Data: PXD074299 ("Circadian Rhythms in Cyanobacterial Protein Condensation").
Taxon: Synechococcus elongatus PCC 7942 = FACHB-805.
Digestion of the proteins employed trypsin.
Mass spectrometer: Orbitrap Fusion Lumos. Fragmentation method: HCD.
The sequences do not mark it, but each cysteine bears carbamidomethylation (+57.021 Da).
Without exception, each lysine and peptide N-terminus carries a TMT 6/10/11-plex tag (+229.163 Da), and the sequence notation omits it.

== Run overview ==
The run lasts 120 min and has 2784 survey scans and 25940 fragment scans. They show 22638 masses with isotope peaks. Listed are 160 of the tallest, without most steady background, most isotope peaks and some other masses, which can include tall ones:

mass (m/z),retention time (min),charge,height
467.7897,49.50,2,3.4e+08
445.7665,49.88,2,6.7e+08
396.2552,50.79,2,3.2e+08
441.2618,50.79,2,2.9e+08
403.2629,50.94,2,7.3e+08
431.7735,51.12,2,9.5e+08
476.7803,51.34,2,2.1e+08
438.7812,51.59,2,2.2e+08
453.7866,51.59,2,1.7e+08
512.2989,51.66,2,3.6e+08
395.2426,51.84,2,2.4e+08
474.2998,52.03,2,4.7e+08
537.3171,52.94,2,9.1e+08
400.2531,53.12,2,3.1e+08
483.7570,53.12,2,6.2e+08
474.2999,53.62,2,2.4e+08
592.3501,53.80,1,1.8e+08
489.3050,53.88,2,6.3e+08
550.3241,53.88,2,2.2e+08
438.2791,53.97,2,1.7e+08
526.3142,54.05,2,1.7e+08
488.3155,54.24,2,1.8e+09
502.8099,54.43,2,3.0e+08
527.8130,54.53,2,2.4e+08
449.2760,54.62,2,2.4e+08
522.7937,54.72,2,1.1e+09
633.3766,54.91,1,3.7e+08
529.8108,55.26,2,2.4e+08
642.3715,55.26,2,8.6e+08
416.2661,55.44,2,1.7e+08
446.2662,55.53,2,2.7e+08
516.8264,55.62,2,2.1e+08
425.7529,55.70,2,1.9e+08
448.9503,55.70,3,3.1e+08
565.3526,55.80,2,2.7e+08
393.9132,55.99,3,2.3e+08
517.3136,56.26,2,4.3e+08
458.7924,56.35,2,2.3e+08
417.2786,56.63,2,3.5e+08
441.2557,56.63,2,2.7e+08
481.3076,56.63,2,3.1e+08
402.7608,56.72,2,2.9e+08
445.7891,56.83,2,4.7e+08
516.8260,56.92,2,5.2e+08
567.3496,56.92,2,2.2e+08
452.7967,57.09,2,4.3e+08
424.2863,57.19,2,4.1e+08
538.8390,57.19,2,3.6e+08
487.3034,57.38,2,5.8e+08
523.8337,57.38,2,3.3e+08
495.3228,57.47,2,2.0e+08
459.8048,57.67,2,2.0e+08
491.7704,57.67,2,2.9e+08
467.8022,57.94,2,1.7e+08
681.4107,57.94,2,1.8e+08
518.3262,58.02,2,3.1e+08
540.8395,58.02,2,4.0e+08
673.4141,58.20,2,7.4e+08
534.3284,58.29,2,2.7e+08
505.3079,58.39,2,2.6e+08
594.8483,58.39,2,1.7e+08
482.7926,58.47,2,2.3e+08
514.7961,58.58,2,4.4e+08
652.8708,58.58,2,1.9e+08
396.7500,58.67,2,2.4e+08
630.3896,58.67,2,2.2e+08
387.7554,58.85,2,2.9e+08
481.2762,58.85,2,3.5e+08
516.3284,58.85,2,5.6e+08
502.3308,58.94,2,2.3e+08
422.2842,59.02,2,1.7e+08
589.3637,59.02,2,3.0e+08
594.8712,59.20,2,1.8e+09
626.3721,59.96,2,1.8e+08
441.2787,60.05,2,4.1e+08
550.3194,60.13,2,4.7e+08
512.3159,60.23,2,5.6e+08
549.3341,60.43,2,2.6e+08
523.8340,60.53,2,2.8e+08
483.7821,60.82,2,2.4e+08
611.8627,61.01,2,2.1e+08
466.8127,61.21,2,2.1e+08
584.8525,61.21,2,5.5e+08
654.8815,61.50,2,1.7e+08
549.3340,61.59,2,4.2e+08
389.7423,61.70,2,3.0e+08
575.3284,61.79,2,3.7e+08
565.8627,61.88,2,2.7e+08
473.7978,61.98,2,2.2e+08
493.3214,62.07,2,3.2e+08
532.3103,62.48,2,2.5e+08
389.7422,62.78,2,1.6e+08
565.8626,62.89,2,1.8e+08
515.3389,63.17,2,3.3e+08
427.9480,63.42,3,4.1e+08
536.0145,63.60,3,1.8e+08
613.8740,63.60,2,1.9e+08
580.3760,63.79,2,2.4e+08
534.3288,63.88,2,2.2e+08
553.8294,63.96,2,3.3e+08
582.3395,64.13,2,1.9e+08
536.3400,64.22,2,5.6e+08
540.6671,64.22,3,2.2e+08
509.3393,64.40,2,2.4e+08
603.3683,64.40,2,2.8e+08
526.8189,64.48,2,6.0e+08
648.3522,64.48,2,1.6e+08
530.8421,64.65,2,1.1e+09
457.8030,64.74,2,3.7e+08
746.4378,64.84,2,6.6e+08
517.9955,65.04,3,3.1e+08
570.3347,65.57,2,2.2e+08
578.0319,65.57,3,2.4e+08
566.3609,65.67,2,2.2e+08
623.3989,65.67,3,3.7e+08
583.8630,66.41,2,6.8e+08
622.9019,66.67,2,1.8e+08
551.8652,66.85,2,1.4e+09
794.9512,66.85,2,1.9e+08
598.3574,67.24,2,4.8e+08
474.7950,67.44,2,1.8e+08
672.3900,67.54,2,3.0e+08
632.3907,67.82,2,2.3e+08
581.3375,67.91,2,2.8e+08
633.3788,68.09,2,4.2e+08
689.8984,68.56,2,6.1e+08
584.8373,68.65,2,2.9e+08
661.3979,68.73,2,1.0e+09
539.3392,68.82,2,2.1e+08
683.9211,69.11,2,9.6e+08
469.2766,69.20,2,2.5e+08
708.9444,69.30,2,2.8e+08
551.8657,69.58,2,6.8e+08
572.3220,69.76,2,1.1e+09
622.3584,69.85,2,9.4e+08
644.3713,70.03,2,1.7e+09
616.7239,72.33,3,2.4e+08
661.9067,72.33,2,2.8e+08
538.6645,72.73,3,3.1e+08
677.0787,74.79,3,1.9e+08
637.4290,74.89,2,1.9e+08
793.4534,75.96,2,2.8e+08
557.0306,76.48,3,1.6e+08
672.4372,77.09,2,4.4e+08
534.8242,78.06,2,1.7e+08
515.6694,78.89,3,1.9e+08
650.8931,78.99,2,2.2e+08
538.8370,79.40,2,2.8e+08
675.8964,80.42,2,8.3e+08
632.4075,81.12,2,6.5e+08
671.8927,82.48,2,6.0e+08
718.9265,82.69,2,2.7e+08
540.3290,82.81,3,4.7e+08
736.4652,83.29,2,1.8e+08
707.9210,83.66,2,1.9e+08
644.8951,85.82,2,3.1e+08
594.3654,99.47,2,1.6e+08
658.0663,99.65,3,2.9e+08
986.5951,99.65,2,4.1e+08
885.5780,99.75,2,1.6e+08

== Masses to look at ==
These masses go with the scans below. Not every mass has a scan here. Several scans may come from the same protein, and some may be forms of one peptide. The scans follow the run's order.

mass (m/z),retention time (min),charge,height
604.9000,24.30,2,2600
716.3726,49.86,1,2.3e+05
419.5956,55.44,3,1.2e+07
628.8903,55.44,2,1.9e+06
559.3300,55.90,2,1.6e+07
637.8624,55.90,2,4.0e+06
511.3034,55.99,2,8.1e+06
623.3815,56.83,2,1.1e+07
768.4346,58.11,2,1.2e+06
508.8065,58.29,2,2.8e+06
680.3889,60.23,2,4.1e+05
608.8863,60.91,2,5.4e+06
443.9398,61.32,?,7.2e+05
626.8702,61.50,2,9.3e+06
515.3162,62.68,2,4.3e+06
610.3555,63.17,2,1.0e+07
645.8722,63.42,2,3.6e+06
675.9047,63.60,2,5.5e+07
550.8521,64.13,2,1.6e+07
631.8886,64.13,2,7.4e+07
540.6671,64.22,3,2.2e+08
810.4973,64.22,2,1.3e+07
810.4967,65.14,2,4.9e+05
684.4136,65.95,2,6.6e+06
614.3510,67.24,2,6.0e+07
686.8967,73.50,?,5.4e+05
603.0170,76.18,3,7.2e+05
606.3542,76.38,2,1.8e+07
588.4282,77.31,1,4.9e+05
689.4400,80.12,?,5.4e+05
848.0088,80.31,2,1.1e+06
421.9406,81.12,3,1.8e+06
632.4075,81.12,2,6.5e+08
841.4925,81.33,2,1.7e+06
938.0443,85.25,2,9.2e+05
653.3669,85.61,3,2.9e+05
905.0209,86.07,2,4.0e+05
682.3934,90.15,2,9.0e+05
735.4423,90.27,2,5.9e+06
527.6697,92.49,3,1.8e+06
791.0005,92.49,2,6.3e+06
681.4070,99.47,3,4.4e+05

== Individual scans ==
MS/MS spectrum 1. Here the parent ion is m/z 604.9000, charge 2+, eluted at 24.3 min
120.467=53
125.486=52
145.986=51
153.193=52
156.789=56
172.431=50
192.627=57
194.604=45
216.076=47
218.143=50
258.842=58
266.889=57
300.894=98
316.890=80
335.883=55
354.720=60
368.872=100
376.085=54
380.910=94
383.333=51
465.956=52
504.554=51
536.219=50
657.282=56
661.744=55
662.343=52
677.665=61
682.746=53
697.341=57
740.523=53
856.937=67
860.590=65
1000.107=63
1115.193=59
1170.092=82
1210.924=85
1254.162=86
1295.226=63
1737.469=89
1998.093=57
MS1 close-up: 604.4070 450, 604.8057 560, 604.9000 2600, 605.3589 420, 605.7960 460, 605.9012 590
Assignments: none made
Assignment: no peptide assigned

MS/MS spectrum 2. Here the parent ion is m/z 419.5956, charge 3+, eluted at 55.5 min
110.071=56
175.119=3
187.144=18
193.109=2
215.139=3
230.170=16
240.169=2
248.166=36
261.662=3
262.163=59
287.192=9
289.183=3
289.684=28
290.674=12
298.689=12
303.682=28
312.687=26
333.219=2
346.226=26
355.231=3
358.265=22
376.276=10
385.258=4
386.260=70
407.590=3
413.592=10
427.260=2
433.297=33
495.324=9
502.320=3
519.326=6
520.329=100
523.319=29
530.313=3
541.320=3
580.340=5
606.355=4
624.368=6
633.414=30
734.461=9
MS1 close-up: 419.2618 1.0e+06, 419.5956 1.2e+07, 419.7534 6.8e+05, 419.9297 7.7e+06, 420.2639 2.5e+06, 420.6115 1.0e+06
Assignments: 110.071 is imm(H); 187.144 is int(TL-CO); 215.139 is int(TL); 230.170 is cleaved tag; 262.163 is b3++; 287.192 is b1; 303.682 is b4-H2O++; 312.687 is b4++; 358.265 is a2; 376.276 is y1; 386.260 is b2; 413.592 is precursor-H2O+++; 427.260 is y6-H2O++; 433.297 is y2; 495.324 is a3; 502.320 is y3-H2O; 520.329 is y3; 523.319 is b3; 606.355 is b4-H2O; 624.368 is b4; 633.414 is y4; 734.461 is y5
Assignment: GVHTLSGK
Confidence in the match: very high
Protein: cysteine desulfurase (Synpcc7942_1738, Q31MF1)

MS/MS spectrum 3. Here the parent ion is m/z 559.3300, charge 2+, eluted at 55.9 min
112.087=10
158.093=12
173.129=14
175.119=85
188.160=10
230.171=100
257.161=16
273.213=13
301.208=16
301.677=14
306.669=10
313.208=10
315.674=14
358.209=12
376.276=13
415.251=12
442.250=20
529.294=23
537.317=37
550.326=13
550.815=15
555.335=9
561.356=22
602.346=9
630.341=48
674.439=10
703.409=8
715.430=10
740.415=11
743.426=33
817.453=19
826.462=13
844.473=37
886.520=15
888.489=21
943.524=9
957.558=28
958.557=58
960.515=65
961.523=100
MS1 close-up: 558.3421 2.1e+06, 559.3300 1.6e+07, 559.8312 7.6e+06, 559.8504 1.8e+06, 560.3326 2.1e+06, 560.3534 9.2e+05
Assignments: 112.087 is imm(R-NH3); 158.093 is y1-NH3; 175.119 is y1; 230.171 is cleaved tag; 257.161 is y2-NH3; 273.213 is a1; 301.208 is b1; 358.209 is y3-NH3; 415.251 is b2; 529.294 is b3; 550.326 is precursor-H2O++; 550.815 is precursor-NH3++; 602.346 is a4; 630.341 is b4; 703.409 is y6; 715.430 is a5; 743.426 is b5; 817.453 is y7; 826.462 is b6-H2O; 844.473 is b6
Assignment: ANNTLTVR
Confidence in the match: very high
Protein: 1-Cys peroxiredoxin (Synpcc7942_2449, Q31KE0)

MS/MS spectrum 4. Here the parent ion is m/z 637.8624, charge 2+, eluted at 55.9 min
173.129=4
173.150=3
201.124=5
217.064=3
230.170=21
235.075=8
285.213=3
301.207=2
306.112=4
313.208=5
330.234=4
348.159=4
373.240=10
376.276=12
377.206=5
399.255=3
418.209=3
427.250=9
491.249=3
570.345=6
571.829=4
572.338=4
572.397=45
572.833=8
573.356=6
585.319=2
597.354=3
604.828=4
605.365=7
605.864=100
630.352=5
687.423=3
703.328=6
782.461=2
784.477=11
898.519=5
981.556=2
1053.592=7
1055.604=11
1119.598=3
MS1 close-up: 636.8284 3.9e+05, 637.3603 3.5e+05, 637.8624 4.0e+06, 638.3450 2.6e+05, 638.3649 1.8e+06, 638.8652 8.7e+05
Assignments: 230.170 is cleaved tag; 376.276 is y1; 377.206 is b1; 427.250 is b2-CH4SO; 491.249 is b2; 572.397 is y3; 605.864 is precursor-CH4SO++; 687.423 is y4; 703.328 is b4; 784.477 is y5; 898.519 is y6
Assignment: M[+15.9949]NPDPVK
Confidence in the match: very high
Protein: thioredoxin-dependent peroxiredoxin (tpxA, Q7X4K8)

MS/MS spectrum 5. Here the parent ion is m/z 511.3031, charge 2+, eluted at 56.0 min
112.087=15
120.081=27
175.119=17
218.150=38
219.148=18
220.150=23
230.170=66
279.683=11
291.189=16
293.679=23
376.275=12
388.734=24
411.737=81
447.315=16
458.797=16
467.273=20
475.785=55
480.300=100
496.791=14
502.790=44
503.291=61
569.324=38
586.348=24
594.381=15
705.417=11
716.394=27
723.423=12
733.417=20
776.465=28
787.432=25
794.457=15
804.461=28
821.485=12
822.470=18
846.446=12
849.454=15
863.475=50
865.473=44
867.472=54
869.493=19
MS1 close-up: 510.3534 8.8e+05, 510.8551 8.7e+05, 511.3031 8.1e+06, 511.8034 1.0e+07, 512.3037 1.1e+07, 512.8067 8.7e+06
Assignments: none made
Assignment: unidentified

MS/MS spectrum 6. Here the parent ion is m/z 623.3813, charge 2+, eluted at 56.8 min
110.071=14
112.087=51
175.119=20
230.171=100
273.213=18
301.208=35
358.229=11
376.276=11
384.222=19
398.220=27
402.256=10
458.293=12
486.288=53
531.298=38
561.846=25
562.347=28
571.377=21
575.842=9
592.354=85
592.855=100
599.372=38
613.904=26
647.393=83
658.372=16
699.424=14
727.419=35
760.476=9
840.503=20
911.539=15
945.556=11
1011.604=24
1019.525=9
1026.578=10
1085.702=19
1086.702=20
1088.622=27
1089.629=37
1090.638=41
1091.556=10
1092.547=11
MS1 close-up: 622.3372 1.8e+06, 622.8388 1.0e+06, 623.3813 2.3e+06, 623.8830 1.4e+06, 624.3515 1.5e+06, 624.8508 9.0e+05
Assignments: 230.171 is cleaved tag; 273.213 is a1; 301.208 is b1; 358.229 is b2; 376.276 is y1; 458.293 is a3; 486.288 is b3; 571.377 is a4; 599.372 is b4; 647.393 is y4; 760.476 is y5; 945.556 is y7
Assignment: AGQIPSSK
Confidence in the match: very high
Protein: Imidazoleglycerol-phosphate dehydratase (hisB, Q31S12)

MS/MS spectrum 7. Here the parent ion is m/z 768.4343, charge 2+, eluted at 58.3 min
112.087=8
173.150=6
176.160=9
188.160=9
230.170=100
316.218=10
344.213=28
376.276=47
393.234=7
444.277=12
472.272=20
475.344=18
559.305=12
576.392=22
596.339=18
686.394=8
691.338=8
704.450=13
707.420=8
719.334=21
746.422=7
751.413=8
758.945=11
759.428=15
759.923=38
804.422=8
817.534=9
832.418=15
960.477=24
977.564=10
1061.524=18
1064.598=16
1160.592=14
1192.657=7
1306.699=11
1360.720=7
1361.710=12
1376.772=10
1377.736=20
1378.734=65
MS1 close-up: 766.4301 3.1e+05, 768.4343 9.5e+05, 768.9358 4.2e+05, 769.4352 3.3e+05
Assignments: 230.170 is cleaved tag; 316.218 is a1; 344.213 is b1; 376.276 is y1; 444.277 is a2; 472.272 is b2; 475.344 is y2; 559.305 is b3; 576.392 is y3; 691.338 is a4; 704.450 is y4; 719.334 is b4; 759.428 is precursor-H2O++; 759.923 is precursor-NH3++; 804.422 is a5; 817.534 is y5; 832.418 is b5; 960.477 is b6; 977.564 is y6; 1061.524 is b7; 1064.598 is y7; 1160.592 is b8; 1192.657 is y8
Assignment: NQSCLQTVK
Confidence in the match: very high
Protein: Glycosyltransferase (Synpcc7942_0050, Q31S87)

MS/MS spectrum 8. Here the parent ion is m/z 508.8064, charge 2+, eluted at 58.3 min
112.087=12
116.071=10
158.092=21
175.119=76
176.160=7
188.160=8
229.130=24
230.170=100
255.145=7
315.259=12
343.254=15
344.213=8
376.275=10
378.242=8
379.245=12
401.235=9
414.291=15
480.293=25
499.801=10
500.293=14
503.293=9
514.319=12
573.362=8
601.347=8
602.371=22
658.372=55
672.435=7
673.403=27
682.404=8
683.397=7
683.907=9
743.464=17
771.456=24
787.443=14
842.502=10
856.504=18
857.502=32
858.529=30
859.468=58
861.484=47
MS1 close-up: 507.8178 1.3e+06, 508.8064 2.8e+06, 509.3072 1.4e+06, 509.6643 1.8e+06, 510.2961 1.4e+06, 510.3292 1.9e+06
Assignments: 112.087 is imm(R-NH3); 158.092 is y1-NH3; 175.119 is y1; 229.130 is y2-NH3; 230.170 is cleaved tag; 344.213 is b1; 401.235 is b2; 499.801 is precursor-H2O++; 500.293 is precursor-NH3++; 503.293 is y5; 514.319 is b3; 573.362 is a4; 601.347 is b4; 658.372 is b5; 673.403 is y7; 743.464 is a6; 771.456 is b6
Assignment: NGLSGIAR
Confidence in the match: very high
Protein: phosphoglucomutase (alpha-D-glucose-1,6-bisphosphate-dependent) (Synpcc7942_0156, Q31RY1)

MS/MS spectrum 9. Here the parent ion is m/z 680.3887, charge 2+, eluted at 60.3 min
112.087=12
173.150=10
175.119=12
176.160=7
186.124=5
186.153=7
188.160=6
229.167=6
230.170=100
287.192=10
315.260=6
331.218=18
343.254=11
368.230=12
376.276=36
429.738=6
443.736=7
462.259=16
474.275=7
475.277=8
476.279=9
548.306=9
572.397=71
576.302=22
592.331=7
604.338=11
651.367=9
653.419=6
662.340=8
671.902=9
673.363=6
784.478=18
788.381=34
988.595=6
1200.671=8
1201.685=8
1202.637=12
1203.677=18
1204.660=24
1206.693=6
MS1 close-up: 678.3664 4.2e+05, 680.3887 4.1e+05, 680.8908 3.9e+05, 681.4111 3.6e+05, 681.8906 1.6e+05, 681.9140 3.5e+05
Against scan 4, this peptide measures about 85.05 Da heavier. Shared peaks include scan 4's y1, y3 and y5. Shifted by that mass: scan 4's b1 to 462.259 (b2 here), b2 to 576.302 (b3 here), b4 to 788.381 (b5 here).
Assignments: 230.170 is cleaved tag; 331.218 is b1; 376.276 is y1; 462.259 is b2; 548.306 is a3; 572.397 is y3; 576.302 is b3; 784.478 is y5; 788.381 is b5
Assignment: TMNPDPVK
Confidence in the match: very high
Protein: thioredoxin-dependent peroxiredoxin (tpxA, Q7X4K8)

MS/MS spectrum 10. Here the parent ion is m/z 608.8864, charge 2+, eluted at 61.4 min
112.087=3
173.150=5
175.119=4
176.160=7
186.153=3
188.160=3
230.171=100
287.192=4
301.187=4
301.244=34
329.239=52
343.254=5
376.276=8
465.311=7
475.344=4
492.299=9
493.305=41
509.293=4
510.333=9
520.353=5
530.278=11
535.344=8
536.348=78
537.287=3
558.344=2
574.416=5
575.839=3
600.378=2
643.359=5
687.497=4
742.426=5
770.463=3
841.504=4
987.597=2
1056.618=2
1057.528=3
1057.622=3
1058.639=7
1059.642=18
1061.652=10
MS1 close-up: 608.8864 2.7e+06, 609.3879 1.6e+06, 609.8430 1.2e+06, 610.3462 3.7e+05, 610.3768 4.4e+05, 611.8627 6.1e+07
Assignments: 230.171 is cleaved tag; 287.192 is b1; 376.276 is y1; 475.344 is y2; 530.278 is b3; 574.416 is y3; 600.378 is precursor-NH3++; 643.359 is b4; 687.497 is y4; 742.426 is b5; 841.504 is b6
Assignment: GQDIVVK
Confidence in the match: high
Protein: Glycosyltransferase (Synpcc7942_0050, Q31S87)

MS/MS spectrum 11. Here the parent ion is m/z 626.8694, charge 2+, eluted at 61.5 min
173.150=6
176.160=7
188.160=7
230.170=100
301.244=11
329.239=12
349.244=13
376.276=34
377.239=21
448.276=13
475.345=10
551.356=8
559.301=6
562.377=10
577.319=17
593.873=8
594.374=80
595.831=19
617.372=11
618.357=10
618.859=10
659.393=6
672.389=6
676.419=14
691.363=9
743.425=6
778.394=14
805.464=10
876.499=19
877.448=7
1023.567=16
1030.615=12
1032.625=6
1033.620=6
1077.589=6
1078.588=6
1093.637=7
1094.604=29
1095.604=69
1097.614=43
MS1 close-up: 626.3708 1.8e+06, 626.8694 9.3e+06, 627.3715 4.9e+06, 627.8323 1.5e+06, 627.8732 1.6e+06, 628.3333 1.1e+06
Assignments: 230.170 is cleaved tag; 349.244 is a1; 376.276 is y1; 377.239 is b1; 448.276 is b2; 475.345 is y2; 562.377 is y3; 577.319 is b3; 618.357 is precursor-NH3++; 618.859 is precursor-NH3++ M+1; 659.393 is y4-NH3; 676.419 is y4; 691.363 is b4; 778.394 is b5; 805.464 is y5; 876.499 is y6
Assignment: FAENSVK
Confidence in the match: very high
Protein: Glycosyltransferase (Synpcc7942_0050, Q31S87)

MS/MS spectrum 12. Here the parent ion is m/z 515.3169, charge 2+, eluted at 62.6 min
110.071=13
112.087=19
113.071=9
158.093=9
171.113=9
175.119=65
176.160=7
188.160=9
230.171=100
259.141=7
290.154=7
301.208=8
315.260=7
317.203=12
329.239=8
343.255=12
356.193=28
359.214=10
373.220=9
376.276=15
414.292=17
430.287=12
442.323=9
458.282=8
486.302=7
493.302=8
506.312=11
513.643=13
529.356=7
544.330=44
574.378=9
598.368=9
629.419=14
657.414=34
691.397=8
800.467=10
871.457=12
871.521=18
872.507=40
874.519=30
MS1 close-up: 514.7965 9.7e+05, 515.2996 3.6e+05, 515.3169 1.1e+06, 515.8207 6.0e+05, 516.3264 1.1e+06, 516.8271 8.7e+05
Assignments: 112.087 is imm(R-NH3); 158.093 is y1-NH3; 175.119 is y1; 230.171 is cleaved tag; 259.141 is y2-NH3; 317.203 is b1; 356.193 is y3-NH3; 373.220 is y3; 430.287 is b2; 486.302 is y4; 506.312 is precursor-H2O++; 544.330 is b3; 629.419 is a4; 657.414 is b4
Assignment: SINLPTR
Confidence in the match: very high
Protein: DUF3370 domain-containing protein (Synpcc7942_1604, Q31MT5)

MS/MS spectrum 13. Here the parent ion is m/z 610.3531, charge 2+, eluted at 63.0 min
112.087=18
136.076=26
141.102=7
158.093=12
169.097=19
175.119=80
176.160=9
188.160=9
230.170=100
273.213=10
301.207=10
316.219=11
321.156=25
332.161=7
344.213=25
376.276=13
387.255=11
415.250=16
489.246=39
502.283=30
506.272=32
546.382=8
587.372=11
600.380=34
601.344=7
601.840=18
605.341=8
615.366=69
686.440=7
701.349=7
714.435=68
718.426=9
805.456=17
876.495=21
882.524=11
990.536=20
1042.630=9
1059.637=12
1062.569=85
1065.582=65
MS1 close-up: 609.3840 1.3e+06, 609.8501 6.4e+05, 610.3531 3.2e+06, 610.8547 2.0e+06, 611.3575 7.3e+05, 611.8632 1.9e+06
Assignments: 112.087 is imm(R-NH3); 136.076 is imm(Y); 141.102 is int(PA-CO); 158.093 is y1-NH3; 169.097 is int(PA); 175.119 is y1; 230.170 is cleaved tag; 316.219 is a1; 321.156 is y2-NH3; 332.161 is int(PAY); 344.213 is b1; 387.255 is a2; 415.250 is b2; 489.246 is y4-NH3; 502.283 is b3; 506.272 is y4; 587.372 is a4; 601.344 is precursor-H2O++; 601.840 is precursor-NH3++; 605.341 is y5; 615.366 is b4; 686.440 is a5; 714.435 is b5; 718.426 is y6; 805.456 is y7; 876.495 is y8; 882.524 is b7
Assignment: NASLVPAYR
Confidence in the match: very high
Protein: phosphoglucomutase (alpha-D-glucose-1,6-bisphosphate-dependent) (Synpcc7942_0156, Q31RY1)

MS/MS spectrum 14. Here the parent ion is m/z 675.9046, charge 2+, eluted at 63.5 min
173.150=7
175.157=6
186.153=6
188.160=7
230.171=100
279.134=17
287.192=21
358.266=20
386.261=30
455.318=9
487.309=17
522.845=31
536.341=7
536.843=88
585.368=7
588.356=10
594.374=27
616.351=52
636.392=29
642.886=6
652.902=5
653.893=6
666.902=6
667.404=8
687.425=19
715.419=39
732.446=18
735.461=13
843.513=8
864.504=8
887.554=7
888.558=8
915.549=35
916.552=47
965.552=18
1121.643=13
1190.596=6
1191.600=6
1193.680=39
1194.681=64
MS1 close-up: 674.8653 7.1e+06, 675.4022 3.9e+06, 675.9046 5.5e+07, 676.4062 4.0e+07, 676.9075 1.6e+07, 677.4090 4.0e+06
Assignments: 230.171 is cleaved tag; 279.134 is y2; 287.192 is b1; 358.266 is a2; 386.261 is b2; 455.318 is int(KP); 487.309 is b3; 536.843 is b6++; 585.368 is b7++; 588.356 is a4; 616.351 is b4; 636.392 is y3; 666.902 is precursor-H2O++; 667.404 is precursor-H2O++ M+1; 687.425 is a5; 715.419 is b5; 735.461 is y4; 864.504 is y5; 965.552 is y6
Assignment: GVTEVKPY
Confidence in the match: very high
Protein: 1-Cys peroxiredoxin (Synpcc7942_2449, Q31KE0)

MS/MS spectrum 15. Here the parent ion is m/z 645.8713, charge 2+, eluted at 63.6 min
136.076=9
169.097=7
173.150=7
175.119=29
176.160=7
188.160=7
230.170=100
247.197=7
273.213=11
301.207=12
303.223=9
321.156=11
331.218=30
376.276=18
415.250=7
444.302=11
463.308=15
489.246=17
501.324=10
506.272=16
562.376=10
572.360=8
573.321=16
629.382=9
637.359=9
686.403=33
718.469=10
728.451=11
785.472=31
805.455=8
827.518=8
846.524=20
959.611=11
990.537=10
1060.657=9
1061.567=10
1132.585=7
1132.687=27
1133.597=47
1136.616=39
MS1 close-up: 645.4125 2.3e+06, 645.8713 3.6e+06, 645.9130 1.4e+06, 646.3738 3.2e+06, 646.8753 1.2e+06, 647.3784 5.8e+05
Relative to scan 13, the neutral mass is about 71.04 Da heavier. The peaks in common include scan 13's y1, y4 and y7. Shifted by that mass: scan 13's b1 to 415.250 (b2 here), b3 to 573.321 (b4 here), b4 to 686.403 (b5 here), b5 to 785.472 (b6 here).
Assignments: 136.076 is imm(Y); 175.119 is y1; 230.170 is cleaved tag; 273.213 is a1; 301.207 is b1; 321.156 is y2-NH3; 415.250 is b2; 489.246 is y4-NH3; 506.272 is y4; 573.321 is b4; 637.359 is precursor-NH3++; 686.403 is b5; 785.472 is b6; 805.455 is y7; 990.537 is y9
Assignment: ANASLVPAYR
Confidence in the match: very high
Protein: phosphoglucomutase (alpha-D-glucose-1,6-bisphosphate-dependent) (Synpcc7942_0156, Q31RY1)

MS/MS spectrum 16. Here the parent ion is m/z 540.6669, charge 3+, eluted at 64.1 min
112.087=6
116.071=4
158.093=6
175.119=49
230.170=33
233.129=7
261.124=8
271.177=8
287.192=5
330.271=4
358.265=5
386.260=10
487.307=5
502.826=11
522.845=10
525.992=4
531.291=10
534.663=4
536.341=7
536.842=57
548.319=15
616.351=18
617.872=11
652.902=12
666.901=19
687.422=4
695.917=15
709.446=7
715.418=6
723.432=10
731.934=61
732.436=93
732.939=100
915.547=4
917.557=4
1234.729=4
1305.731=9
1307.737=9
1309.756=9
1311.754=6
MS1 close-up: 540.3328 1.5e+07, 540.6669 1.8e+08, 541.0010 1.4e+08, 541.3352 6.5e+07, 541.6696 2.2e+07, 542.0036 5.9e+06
Relative to scan 14, the neutral mass is about 269.18 Da heavier. The peaks in common include scan 14's b1, b2, b3, b4, b5 and b6++. Moved by the same mass: scan 14's y2 to 548.319 (y4 here), y6 to 1234.729 (y8 here).
Assignments: 112.087 is imm(R-NH3); 158.093 is y1-NH3; 175.119 is y1; 230.170 is cleaved tag; 271.177 is y2-NH3; 287.192 is b1; 358.265 is a2; 386.260 is b2; 487.307 is b3; 502.826 is y6++; 531.291 is y4-NH3; 534.663 is precursor-H2O+++; 536.842 is b6++; 548.319 is y4; 616.351 is b4; 617.872 is y8++; 666.901 is b8++; 687.422 is a5; 715.418 is b5; 1234.729 is y8
Assignment: GVTEVKPYLR
Confidence in the match: very high
Protein: 1-Cys peroxiredoxin (Synpcc7942_2449, Q31KE0)

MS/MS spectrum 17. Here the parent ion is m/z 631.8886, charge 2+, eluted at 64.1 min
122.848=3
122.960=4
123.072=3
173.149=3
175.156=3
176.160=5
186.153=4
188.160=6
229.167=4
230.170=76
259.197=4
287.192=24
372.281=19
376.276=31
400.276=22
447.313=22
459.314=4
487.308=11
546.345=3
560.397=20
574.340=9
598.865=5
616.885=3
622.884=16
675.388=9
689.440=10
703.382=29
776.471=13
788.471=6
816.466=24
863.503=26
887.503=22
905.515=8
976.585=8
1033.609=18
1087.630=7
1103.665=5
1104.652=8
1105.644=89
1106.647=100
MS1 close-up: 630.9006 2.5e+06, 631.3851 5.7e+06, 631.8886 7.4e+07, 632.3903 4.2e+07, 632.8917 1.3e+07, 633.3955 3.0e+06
Assignments: 230.170 is cleaved tag; 259.197 is a1; 287.192 is b1; 372.281 is a2; 376.276 is y1; 400.276 is b2; 447.313 is y2; 459.314 is a3; 487.308 is b3; 546.345 is a4; 560.397 is y3; 574.340 is b4; 622.884 is precursor-H2O++; 675.388 is a5; 689.440 is y4; 703.382 is b5; 776.471 is y5; 788.471 is a6; 816.466 is b6; 863.503 is y6; 887.503 is b7; 976.585 is y7
Assignment: GLSSELAK
Confidence in the match: very high
Protein: Nucleotide-binding protein Synpcc7942_0865 (Synpcc7942_0865, Q31PX4)

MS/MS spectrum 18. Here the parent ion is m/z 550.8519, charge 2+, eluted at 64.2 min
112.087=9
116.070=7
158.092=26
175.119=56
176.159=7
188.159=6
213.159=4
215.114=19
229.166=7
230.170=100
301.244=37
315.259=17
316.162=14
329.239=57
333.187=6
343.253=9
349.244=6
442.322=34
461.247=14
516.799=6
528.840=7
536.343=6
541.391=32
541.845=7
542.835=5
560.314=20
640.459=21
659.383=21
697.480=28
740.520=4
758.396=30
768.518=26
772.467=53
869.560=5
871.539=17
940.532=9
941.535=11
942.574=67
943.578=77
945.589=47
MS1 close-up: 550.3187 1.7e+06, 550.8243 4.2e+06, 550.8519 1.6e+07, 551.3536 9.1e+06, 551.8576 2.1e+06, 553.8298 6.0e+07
Assignments: 112.087 is imm(R-NH3); 158.092 is y1-NH3; 175.119 is y1; 213.159 is int(LV); 215.114 is y2-NH3; 230.170 is cleaved tag; 301.244 is a1; 316.162 is y3-NH3; 329.239 is b1; 333.187 is y3; 442.322 is b2; 461.247 is y5; 541.391 is b3; 541.845 is precursor-H2O++; 560.314 is y6; 640.459 is b4; 659.383 is y7; 697.480 is b5; 740.520 is a6; 768.518 is b6; 772.467 is y8; 869.560 is b7
Assignment: VLVVGATGR
Confidence in the match: very high
Protein: Nucleoside-diphosphate-sugar epimerases-like (Synpcc7942_0501, Q31QY6)

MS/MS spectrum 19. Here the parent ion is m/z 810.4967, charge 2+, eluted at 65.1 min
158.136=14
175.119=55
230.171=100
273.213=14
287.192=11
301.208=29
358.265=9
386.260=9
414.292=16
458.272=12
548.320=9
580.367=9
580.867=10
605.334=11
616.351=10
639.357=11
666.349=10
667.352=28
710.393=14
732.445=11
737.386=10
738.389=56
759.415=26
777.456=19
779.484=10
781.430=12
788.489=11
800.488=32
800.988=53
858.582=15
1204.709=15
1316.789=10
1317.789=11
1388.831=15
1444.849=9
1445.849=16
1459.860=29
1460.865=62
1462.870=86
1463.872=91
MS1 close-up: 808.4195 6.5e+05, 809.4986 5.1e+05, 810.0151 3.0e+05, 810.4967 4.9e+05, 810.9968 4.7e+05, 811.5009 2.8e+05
Same neutral mass as scan 16, in a different charge state. Shared peaks include scan 16's b1, b2, b4, y1 and y4.
Assignments: 175.119 is y1; 230.171 is cleaved tag; 287.192 is b1; 358.265 is a2; 386.260 is b2; 548.320 is y4; 616.351 is b4; 1316.789 is y9-NH3; 1317.789 is y9-NH3 M+1
Assignment: GVTEVKPYLR
Confidence in the match: high
Protein: 1-Cys peroxiredoxin (Synpcc7942_2449, Q31KE0)

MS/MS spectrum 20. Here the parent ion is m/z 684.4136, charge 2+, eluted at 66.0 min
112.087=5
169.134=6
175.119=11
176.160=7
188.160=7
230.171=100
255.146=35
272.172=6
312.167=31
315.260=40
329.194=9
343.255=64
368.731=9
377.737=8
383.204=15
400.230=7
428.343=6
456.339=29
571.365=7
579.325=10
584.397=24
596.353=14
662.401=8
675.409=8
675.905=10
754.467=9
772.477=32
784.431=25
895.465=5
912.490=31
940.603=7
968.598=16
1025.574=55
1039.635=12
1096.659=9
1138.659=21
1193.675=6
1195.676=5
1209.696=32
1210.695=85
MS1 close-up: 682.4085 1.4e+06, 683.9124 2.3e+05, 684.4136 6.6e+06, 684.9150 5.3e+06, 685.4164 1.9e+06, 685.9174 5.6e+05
Assignments: 112.087 is imm(R-NH3); 175.119 is y1; 230.171 is cleaved tag; 255.146 is y2-NH3; 272.172 is y2; 312.167 is y3-NH3; 315.260 is a1; 329.194 is y3; 343.255 is b1; 383.204 is y4-NH3; 400.230 is y4; 428.343 is a2; 456.339 is b2; 579.325 is y6-NH3; 584.397 is b3; 596.353 is y6; 675.409 is precursor-H2O++; 675.905 is precursor-NH3++; 754.467 is b5-H2O; 772.477 is b5; 784.431 is y8; 895.465 is y9-NH3; 912.490 is y9; 940.603 is a7; 968.598 is b7; 1025.574 is y10; 1039.635 is b8; 1096.659 is b9
Assignment: LLQTSPVAGPR
Confidence in the match: very high
Protein: DUF3370 domain-containing protein (Synpcc7942_1604, Q31MT5)

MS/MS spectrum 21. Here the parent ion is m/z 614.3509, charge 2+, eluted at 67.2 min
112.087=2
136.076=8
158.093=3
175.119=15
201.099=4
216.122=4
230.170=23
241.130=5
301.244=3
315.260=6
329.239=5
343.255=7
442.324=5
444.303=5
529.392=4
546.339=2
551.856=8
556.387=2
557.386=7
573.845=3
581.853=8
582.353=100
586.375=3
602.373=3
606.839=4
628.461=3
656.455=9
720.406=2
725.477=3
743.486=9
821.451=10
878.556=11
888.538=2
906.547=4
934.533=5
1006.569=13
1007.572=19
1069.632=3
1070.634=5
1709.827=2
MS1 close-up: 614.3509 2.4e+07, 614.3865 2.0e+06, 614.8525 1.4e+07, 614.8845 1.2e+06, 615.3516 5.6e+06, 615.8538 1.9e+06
Assignments: 112.087 is imm(R-NH3); 136.076 is imm(Y); 158.093 is y1-NH3; 175.119 is y1; 230.170 is cleaved tag; 315.260 is a1; 343.255 is b1; 444.303 is b2; 529.392 is a3; 557.386 is b3; 582.353 is precursor-CH4SO++; 628.461 is a4; 656.455 is b4; 720.406 is y6-CH4SO; 725.477 is b5-H2O; 743.486 is b5; 821.451 is y7-CH4SO; 878.556 is a6; 888.538 is b6-H2O; 906.547 is b6
Assignment: ITIVSYM[+15.9949]R
Confidence in the match: very high
Protein: Carboxysome shell protein CcmK4 (ccmK4, Q31RK2)

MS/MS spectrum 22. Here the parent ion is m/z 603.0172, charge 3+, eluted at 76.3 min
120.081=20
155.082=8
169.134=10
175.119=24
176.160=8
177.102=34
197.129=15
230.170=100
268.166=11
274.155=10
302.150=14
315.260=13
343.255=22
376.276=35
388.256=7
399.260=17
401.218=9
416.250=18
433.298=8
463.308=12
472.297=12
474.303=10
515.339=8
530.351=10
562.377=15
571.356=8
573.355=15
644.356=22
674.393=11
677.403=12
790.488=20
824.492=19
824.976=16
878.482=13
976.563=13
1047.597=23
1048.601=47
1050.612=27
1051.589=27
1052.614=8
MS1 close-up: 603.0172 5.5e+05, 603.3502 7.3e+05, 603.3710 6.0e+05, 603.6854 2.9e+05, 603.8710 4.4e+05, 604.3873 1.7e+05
Assignments: 120.081 is imm(F); 230.170 is cleaved tag; 268.166 is int(LGP); 376.276 is y1; 433.298 is y2; 573.355 is y4-H2O; 674.393 is b4; 878.482 is b6; 1048.601 is b8
Assignment: ETLTFGLGPAGTGK
Confidence in the match: high
Protein: PhoH-like protein (Synpcc7942_1775, Q31MB4)

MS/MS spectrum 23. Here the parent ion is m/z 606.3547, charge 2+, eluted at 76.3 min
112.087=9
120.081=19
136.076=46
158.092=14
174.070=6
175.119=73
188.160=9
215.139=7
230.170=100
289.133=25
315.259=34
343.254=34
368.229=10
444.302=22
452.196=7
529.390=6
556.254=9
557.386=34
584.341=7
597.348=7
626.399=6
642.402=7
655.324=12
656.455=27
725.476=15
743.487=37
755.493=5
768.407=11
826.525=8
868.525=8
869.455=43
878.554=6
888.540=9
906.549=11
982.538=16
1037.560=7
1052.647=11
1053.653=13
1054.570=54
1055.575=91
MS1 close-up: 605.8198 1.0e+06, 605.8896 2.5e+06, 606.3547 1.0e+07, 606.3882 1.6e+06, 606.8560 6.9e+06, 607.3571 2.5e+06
Compared with scan 21, this peptide measures about 15.99 Da lighter. Shared peaks include that scan's b1, b2, b3, b4, b5, b6 and y1.
Assignments: 112.087 is imm(R-NH3); 136.076 is imm(Y); 158.092 is y1-NH3; 175.119 is y1; 215.139 is int(TI); 230.170 is cleaved tag; 289.133 is y2-NH3; 315.259 is a1; 343.254 is b1; 444.302 is b2; 452.196 is y3-NH3; 529.390 is a3; 556.254 is y4; 557.386 is b3; 597.348 is precursor-H2O++; 655.324 is y5; 656.455 is b4; 725.476 is b5-H2O; 743.487 is b5; 768.407 is y6; 869.455 is y7; 878.554 is a6; 888.540 is b6-H2O; 906.549 is b6
Assignment: ITIVSYMR
Confidence in the match: very high
Protein: Carboxysome shell protein CcmK4 (ccmK4, Q31RK2)
Likely interfering peptide: IIEGIAPLR, 2+, precursor 605.89. Ions: 626.399 is y6; 642.402 is b4; 755.493 is b5; 826.525 is b6; 868.525 is y8

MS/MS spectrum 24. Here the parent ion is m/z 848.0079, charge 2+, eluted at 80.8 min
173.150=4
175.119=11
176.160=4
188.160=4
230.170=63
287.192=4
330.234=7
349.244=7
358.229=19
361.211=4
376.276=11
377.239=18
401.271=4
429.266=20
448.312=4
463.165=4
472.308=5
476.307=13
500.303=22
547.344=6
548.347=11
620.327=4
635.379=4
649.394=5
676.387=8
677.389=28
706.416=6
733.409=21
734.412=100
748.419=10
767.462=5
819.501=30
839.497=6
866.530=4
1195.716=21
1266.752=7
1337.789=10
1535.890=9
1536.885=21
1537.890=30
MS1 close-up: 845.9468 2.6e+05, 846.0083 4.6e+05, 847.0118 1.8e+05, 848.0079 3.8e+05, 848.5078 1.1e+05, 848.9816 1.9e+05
Assignments: 175.119 is y1; 230.170 is cleaved tag; 330.234 is a1; 358.229 is b1; 401.271 is a2; 429.266 is b2; 472.308 is a3; 500.303 is b3; 767.462 is b6; 839.497 is precursor-NH3++; 866.530 is b7; 1195.716 is y12; 1266.752 is y13; 1337.789 is y14
Assignment: QAAPGLVQGLSGLVR
Confidence in the match: high
Protein: Co-chaperone DjlA N-terminal domain-containing protein (Synpcc7942_1565, Q31MX4)

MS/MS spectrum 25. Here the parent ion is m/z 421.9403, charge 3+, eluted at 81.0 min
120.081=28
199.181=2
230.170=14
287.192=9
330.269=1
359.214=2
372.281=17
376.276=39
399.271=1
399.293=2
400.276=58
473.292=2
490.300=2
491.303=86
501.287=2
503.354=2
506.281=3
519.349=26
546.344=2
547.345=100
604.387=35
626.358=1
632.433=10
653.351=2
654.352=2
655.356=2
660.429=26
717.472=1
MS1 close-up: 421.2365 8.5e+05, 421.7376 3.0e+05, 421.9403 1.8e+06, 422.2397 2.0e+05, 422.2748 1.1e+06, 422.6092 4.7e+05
Assignments: 120.081 is imm(F); 230.170 is cleaved tag; 287.192 is b1; 372.281 is a2; 376.276 is y1; 400.276 is b2; 473.292 is y2-H2O; 491.303 is y2; 519.349 is a3; 547.345 is b3; 604.387 is y3; 632.433 is a4; 660.429 is b4; 717.472 is y4
Assignment: GLFIIDK
Confidence in the match: very high
Protein: thioredoxin-dependent peroxiredoxin (tpxA, Q7X4K8)

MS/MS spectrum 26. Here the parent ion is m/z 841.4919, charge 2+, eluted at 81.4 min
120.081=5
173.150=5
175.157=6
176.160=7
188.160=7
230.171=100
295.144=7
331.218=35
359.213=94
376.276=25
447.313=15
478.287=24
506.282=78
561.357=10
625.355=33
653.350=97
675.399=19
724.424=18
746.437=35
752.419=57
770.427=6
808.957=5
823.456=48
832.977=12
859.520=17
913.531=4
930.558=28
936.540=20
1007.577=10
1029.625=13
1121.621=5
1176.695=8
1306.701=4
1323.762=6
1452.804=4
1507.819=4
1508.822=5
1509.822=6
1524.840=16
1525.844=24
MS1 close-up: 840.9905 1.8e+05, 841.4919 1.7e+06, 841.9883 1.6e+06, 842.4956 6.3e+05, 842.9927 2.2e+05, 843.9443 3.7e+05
Assignments: 120.081 is imm(F); 230.171 is cleaved tag; 295.144 is int(FF); 331.218 is a1; 359.213 is b1; 376.276 is y1; 447.313 is y2; 478.287 is a2; 506.282 is b2; 561.357 is y3; 625.355 is a3; 653.350 is b3; 675.399 is y4; 724.424 is a4; 746.437 is y5; 752.419 is b4; 823.456 is b5; 832.977 is precursor-NH3++; 859.520 is y6; 913.531 is y7-NH3; 930.558 is y7; 936.540 is b6; 1007.577 is b7; 1029.625 is y8; 1121.621 is b8; 1176.695 is y9; 1306.701 is b10; 1323.762 is y10
Assignment: EFFVAIANNAK
Confidence in the match: high
Protein: Imidazoleglycerol-phosphate dehydratase (hisB, Q31S12)

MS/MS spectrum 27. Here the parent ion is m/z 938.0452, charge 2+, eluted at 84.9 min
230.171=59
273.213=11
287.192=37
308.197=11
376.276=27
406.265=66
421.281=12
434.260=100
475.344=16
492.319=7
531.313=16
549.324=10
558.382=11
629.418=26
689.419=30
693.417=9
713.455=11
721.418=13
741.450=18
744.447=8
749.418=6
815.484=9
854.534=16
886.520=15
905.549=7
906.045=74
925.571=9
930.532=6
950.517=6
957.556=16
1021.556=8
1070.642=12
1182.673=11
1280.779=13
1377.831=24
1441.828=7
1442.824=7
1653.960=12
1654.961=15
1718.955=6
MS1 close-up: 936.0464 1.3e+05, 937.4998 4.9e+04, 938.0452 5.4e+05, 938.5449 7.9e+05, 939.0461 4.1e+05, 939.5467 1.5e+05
Assignments: 230.171 is cleaved tag; 287.192 is b1; 308.197 is int(PPI); 376.276 is y1; 406.265 is a2; 421.281 is int(PPIL); 434.260 is b2; 475.344 is y2; 492.319 is int(PPILA); 531.313 is b3; 558.382 is y3-CH4SO; 629.418 is y4-CH4SO; 689.419 is y12-CH4SO++; 693.417 is y4; 713.455 is a5; 721.418 is y12++; 741.450 is b5; 744.447 is y5-CH4SO; 815.484 is y6-CH4SO; 854.534 is b6; 886.520 is y7-CH4SO; 906.045 is precursor-CH4SO++; 925.571 is b7; 950.517 is y7; 957.556 is y8-CH4SO; 1021.556 is y8; 1070.642 is y9-CH4SO; 1182.673 is b10; 1280.779 is y11-CH4SO; 1377.831 is y12-CH4SO; 1441.828 is y12; 1442.824 is y12 M+1
Assignment: GFPPILAAADAM[+15.9949]VK
Confidence in the match: low
Lower-ranked matches: GFPPIIAAADAM[+15.9949]VK (very low)
The I/L forms fit the peaks equally well.
Protein: Carboxysome shell protein CcmK4 (ccmK4, Q31RK2) (or a close relative)

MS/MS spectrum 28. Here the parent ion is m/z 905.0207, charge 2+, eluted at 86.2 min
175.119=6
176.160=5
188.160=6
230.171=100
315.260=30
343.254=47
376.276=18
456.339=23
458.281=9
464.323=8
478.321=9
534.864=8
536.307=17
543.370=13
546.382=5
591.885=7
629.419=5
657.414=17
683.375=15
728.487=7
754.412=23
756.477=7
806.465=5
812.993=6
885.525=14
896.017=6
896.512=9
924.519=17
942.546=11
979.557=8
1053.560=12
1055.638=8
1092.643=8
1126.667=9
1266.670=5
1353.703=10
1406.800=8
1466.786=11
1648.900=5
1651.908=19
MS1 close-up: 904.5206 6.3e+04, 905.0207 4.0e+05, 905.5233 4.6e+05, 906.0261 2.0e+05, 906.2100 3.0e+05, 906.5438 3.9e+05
Assignments: 230.171 is cleaved tag; 315.260 is a1; 343.254 is b1; 376.276 is y1; 456.339 is b2; 536.307 is y2; 543.370 is b3; 629.419 is a4; 657.414 is b4; 683.375 is y3; 728.487 is a5; 754.412 is y4; 756.477 is b5; 885.525 is b6; 896.017 is precursor-H2O++; 896.512 is precursor-NH3++; 924.519 is y6; 942.546 is b7; 1053.560 is y7; 1055.638 is b8; 1126.667 is b9; 1266.670 is y9; 1353.703 is y10; 1466.786 is y11
Assignment: ILSNVEGIAFCK
Confidence in the match: very high
Protein: PhoH-like protein (Synpcc7942_1775, Q31MB4)

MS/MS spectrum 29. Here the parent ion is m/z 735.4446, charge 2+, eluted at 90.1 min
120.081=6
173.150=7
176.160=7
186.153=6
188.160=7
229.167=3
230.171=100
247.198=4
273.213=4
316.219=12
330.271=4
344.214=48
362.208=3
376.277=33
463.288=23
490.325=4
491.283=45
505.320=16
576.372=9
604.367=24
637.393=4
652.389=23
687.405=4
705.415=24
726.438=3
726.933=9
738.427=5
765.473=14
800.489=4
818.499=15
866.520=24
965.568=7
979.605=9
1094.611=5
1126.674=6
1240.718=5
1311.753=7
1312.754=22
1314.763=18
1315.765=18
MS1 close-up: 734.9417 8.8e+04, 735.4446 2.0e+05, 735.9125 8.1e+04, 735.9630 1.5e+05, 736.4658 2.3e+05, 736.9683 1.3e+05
Assignments: 120.081 is imm(F); 230.171 is cleaved tag; 316.219 is a1; 344.214 is b1; 362.208 is int(FIT); 376.277 is y1; 463.288 is a2; 491.283 is b2; 505.320 is y2; 576.372 is a3; 604.367 is b3; 652.389 is y3; 687.405 is b4-H2O; 705.415 is b4; 726.438 is precursor-H2O++; 726.933 is precursor-NH3++; 765.473 is y4; 800.489 is b5-H2O; 818.499 is b5; 866.520 is y5; 965.568 is b6; 979.605 is y6; 1094.611 is b7; 1126.674 is y7
Assignment: NFITLFEK
Confidence in the match: very high
Protein: Glycosyltransferase (Synpcc7942_0050, Q31S87)

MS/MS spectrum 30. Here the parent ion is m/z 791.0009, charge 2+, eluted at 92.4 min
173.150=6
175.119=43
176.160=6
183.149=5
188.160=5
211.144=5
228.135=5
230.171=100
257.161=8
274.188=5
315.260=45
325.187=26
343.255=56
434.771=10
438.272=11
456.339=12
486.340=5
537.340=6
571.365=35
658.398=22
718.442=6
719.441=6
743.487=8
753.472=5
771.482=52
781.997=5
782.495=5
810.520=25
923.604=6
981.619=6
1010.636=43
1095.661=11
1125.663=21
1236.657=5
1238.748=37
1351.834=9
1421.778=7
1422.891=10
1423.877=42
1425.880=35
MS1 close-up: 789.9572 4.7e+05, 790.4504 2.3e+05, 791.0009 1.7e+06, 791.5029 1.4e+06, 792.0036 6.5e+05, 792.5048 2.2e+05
Assignments: 175.119 is y1; 183.149 is int(LP-CO); 211.144 is int(LP); 228.135 is int(IN); 230.171 is cleaved tag; 257.161 is y2-NH3; 274.188 is y2; 315.260 is a1; 325.187 is int(PIN); 343.255 is b1; 438.272 is int(LPIN); 456.339 is b2; 486.340 is y4; 537.340 is int(PINLV); 571.365 is b3; 658.398 is b4; 743.487 is a5; 753.472 is b5-H2O; 771.482 is b5; 781.997 is precursor-H2O++; 782.495 is precursor-NH3++; 810.520 is y7; 923.604 is y8; 981.619 is b7; 1010.636 is y9; 1095.661 is b8; 1125.663 is y10; 1238.748 is y11
Assignment: IIDSLPINLVVR
Confidence in the match: very high
Protein: Glycosyltransferase (Synpcc7942_0050, Q31S87)

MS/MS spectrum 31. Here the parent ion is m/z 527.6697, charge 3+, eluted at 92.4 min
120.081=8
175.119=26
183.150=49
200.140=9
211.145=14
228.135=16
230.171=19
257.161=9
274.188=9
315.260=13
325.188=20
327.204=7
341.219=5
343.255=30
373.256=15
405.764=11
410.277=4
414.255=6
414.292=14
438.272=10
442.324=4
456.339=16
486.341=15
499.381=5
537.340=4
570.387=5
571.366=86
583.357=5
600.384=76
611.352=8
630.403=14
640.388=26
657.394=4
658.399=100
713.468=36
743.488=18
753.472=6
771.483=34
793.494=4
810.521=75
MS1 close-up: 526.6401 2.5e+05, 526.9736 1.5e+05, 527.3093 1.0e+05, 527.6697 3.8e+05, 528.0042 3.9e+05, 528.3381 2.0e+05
The same neutral mass as scan 30, in a different charge state and at about the same time. Recurring here: scan 30's b2, b3, b4, b5, y1, y2, y4 and y7.
Assignments: 175.119 is y1; 183.150 is int(LP-CO); 200.140 is int(IN-CO); 211.145 is int(LP); 228.135 is int(IN); 230.171 is cleaved tag; 257.161 is y2-NH3; 274.188 is y2; 315.260 is a1; 325.188 is int(PIN); 327.204 is int(NLV); 341.219 is int(INL); 343.255 is b1; 373.256 is y3; 405.764 is y7++; 438.272 is int(LPIN); 456.339 is b2; 486.341 is y4; 537.340 is int(PINLV); 571.366 is b3; 583.357 is y5-NH3; 600.384 is y5; 630.403 is a4; 640.388 is b4-H2O; 658.399 is b4; 713.468 is y6; 743.488 is a5; 753.472 is b5-H2O; 771.483 is b5; 793.494 is y7-NH3; 810.521 is y7
Assignment: IIDSLPINLVVR
Confidence in the match: very high
Protein: Glycosyltransferase (Synpcc7942_0050, Q31S87)

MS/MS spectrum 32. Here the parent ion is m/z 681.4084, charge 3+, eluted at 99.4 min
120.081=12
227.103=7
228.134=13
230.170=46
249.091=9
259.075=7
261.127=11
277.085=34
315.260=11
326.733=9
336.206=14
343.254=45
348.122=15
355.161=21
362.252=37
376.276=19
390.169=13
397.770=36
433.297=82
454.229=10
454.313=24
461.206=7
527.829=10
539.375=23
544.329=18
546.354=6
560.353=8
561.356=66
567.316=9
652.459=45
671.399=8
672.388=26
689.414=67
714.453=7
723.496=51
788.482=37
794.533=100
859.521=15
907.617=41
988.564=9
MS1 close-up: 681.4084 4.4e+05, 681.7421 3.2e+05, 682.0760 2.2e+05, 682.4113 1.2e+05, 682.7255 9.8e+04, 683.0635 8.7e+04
Assignments: 228.134 is int(VQ); 230.170 is cleaved tag; 249.091 is int(M[+15.9949]E-CO); 259.075 is int(M[+15.9949]E-H2O); 261.127 is int(LM[+15.9949]); 277.085 is int(M[+15.9949]E); 315.260 is a1; 343.254 is b1; 348.122 is int(M[+15.9949]EA); 376.276 is y1; 390.169 is int(LM[+15.9949]E); 433.297 is y2; 461.206 is int(ALM[+15.9949]E); 539.375 is b3; 544.329 is y3-NH3; 561.356 is y3; 652.459 is b4; 671.399 is y4-H2O; 672.388 is y4-NH3; 689.414 is y4; 723.496 is b5; 788.482 is y5; 794.533 is b6; 859.521 is y6; 907.617 is b7; 988.564 is y7
Assignment: IPVLAALM[+15.9949]EAVQQGK
Confidence in the match: very high
Protein: Beta-lactamase (Synpcc7942_1603, Q31MT6)

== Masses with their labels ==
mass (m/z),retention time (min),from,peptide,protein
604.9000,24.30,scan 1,unassigned,-
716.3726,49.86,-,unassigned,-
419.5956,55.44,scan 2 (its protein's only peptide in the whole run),GVHTLSGK,cysteine desulfurase (Q31MF1) (rests on one peptide)
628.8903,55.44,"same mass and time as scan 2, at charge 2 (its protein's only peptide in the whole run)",GVHTLSGK,cysteine desulfurase (Q31MF1) (rests on one peptide)
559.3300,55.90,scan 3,ANNTLTVR,1-Cys peroxiredoxin (Q31KE0)
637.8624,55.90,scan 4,M[+15.9949]NPDPVK,tpxA
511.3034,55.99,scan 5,unassigned,-
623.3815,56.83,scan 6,AGQIPSSK,hisB
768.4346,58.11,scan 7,NQSCLQTVK,Glycosyltransferase (Q31S87)
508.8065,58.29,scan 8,NGLSGIAR,"phosphoglucomutase (alpha-D-glucose-1,6-bisphosphate-dependent) (Q31RY1)"
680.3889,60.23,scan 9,TMNPDPVK,tpxA
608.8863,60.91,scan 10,GQDIVVK,Glycosyltransferase (Q31S87)
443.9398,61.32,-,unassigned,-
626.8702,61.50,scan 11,FAENSVK,Glycosyltransferase (Q31S87)
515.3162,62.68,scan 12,SINLPTR,DUF3370 domain-containing protein (Q31MT5)
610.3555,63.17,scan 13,NASLVPAYR,"phosphoglucomutase (alpha-D-glucose-1,6-bisphosphate-dependent) (Q31RY1)"
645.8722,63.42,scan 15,ANASLVPAYR,"phosphoglucomutase (alpha-D-glucose-1,6-bisphosphate-dependent) (Q31RY1)"
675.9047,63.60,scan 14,GVTEVKPY,1-Cys peroxiredoxin (Q31KE0)
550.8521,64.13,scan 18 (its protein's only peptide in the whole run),VLVVGATGR,Nucleoside-diphosphate-sugar epimerases-like (Q31QY6) (rests on one peptide)
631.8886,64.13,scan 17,GLSSELAK,Synpcc7942_0865
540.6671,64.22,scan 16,GVTEVKPYLR,1-Cys peroxiredoxin (Q31KE0)
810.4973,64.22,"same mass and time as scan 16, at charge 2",GVTEVKPYLR,1-Cys peroxiredoxin (Q31KE0)
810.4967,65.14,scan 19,GVTEVKPYLR,1-Cys peroxiredoxin (Q31KE0)
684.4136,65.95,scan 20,LLQTSPVAGPR,DUF3370 domain-containing protein (Q31MT5)
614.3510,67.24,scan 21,ITIVSYM[+15.9949]R,ccmK4
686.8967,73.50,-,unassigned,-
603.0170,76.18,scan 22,ETLTFGLGPAGTGK,PhoH-like protein (Q31MB4)
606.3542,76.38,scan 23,ITIVSYMR,ccmK4
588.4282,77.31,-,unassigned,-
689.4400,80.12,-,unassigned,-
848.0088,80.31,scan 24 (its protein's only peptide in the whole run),QAAPGLVQGLSGLVR,Co-chaperone DjlA N-terminal domain-containing protein (Q31MX4) (rests on one peptide)
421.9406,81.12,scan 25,GLFIIDK,tpxA
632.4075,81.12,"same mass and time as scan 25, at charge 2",GLFIIDK,tpxA
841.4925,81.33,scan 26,EFFVAIANNAK,hisB
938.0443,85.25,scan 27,GFPPILAAADAM[+15.9949]VK (I or L uncertain),ccmK4 (or a close relative)
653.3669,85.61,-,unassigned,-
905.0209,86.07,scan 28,ILSNVEGIAFCK,PhoH-like protein (Q31MB4)
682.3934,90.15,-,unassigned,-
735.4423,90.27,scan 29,NFITLFEK,Glycosyltransferase (Q31S87)
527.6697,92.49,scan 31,IIDSLPINLVVR,Glycosyltransferase (Q31S87)
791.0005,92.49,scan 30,IIDSLPINLVVR,Glycosyltransferase (Q31S87)
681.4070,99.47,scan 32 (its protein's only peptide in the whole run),IPVLAALM[+15.9949]EAVQQGK,Beta-lactamase (Q31MT6) (rests on one peptide)

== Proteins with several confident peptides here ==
- Scans 3, 14, 16 and 19: 3 peptides of 1-Cys peroxiredoxin (Synpcc7942_2449, Q31KE0). These scans cover residues 115-122 and 195-204 of its 211 residues.
- Scans 4, 9 and 25: 3 peptides of thioredoxin-dependent peroxiredoxin (tpxA, Q7X4K8). These scans cover residues 128-134 and 183-190 of its 198 residues.
- Scans 6 and 26: 2 peptides of Imidazoleglycerol-phosphate dehydratase (hisB, Q31S12). These scans cover residues 150-160 and 199-206 of its 209 residues.
- Scans 7, 10, 11, 29, 30 and 31: 5 peptides of Glycosyltransferase (Synpcc7942_0050, Q31S87). These scans cover residues 87-95, 302-313, 413-427 and 640-646 of its 848 residues.
- Scans 8, 13 and 15: 3 peptides of phosphoglucomutase (alpha-D-glucose-1,6-bisphosphate-dependent) (Synpcc7942_0156, Q31RY1). These scans cover residues 303-320 of its 543 residues.
- Scans 12 and 20: 2 peptides of DUF3370 domain-containing protein (Synpcc7942_1604, Q31MT5). These scans cover residues 154-160 and 228-238 of its 450 residues.
- Scans 21, 23 and 27: 2 peptides of Carboxysome shell protein CcmK4 (ccmK4, Q31RK2). These scans cover residues 13-26 and 30-37 of its 113 residues. 1 of the peptides could also come from a close relative.
- Scans 22 and 28: 2 peptides of PhoH-like protein (Synpcc7942_1775, Q31MB4). These scans cover residues 126-139 and 281-292 of its 321 residues.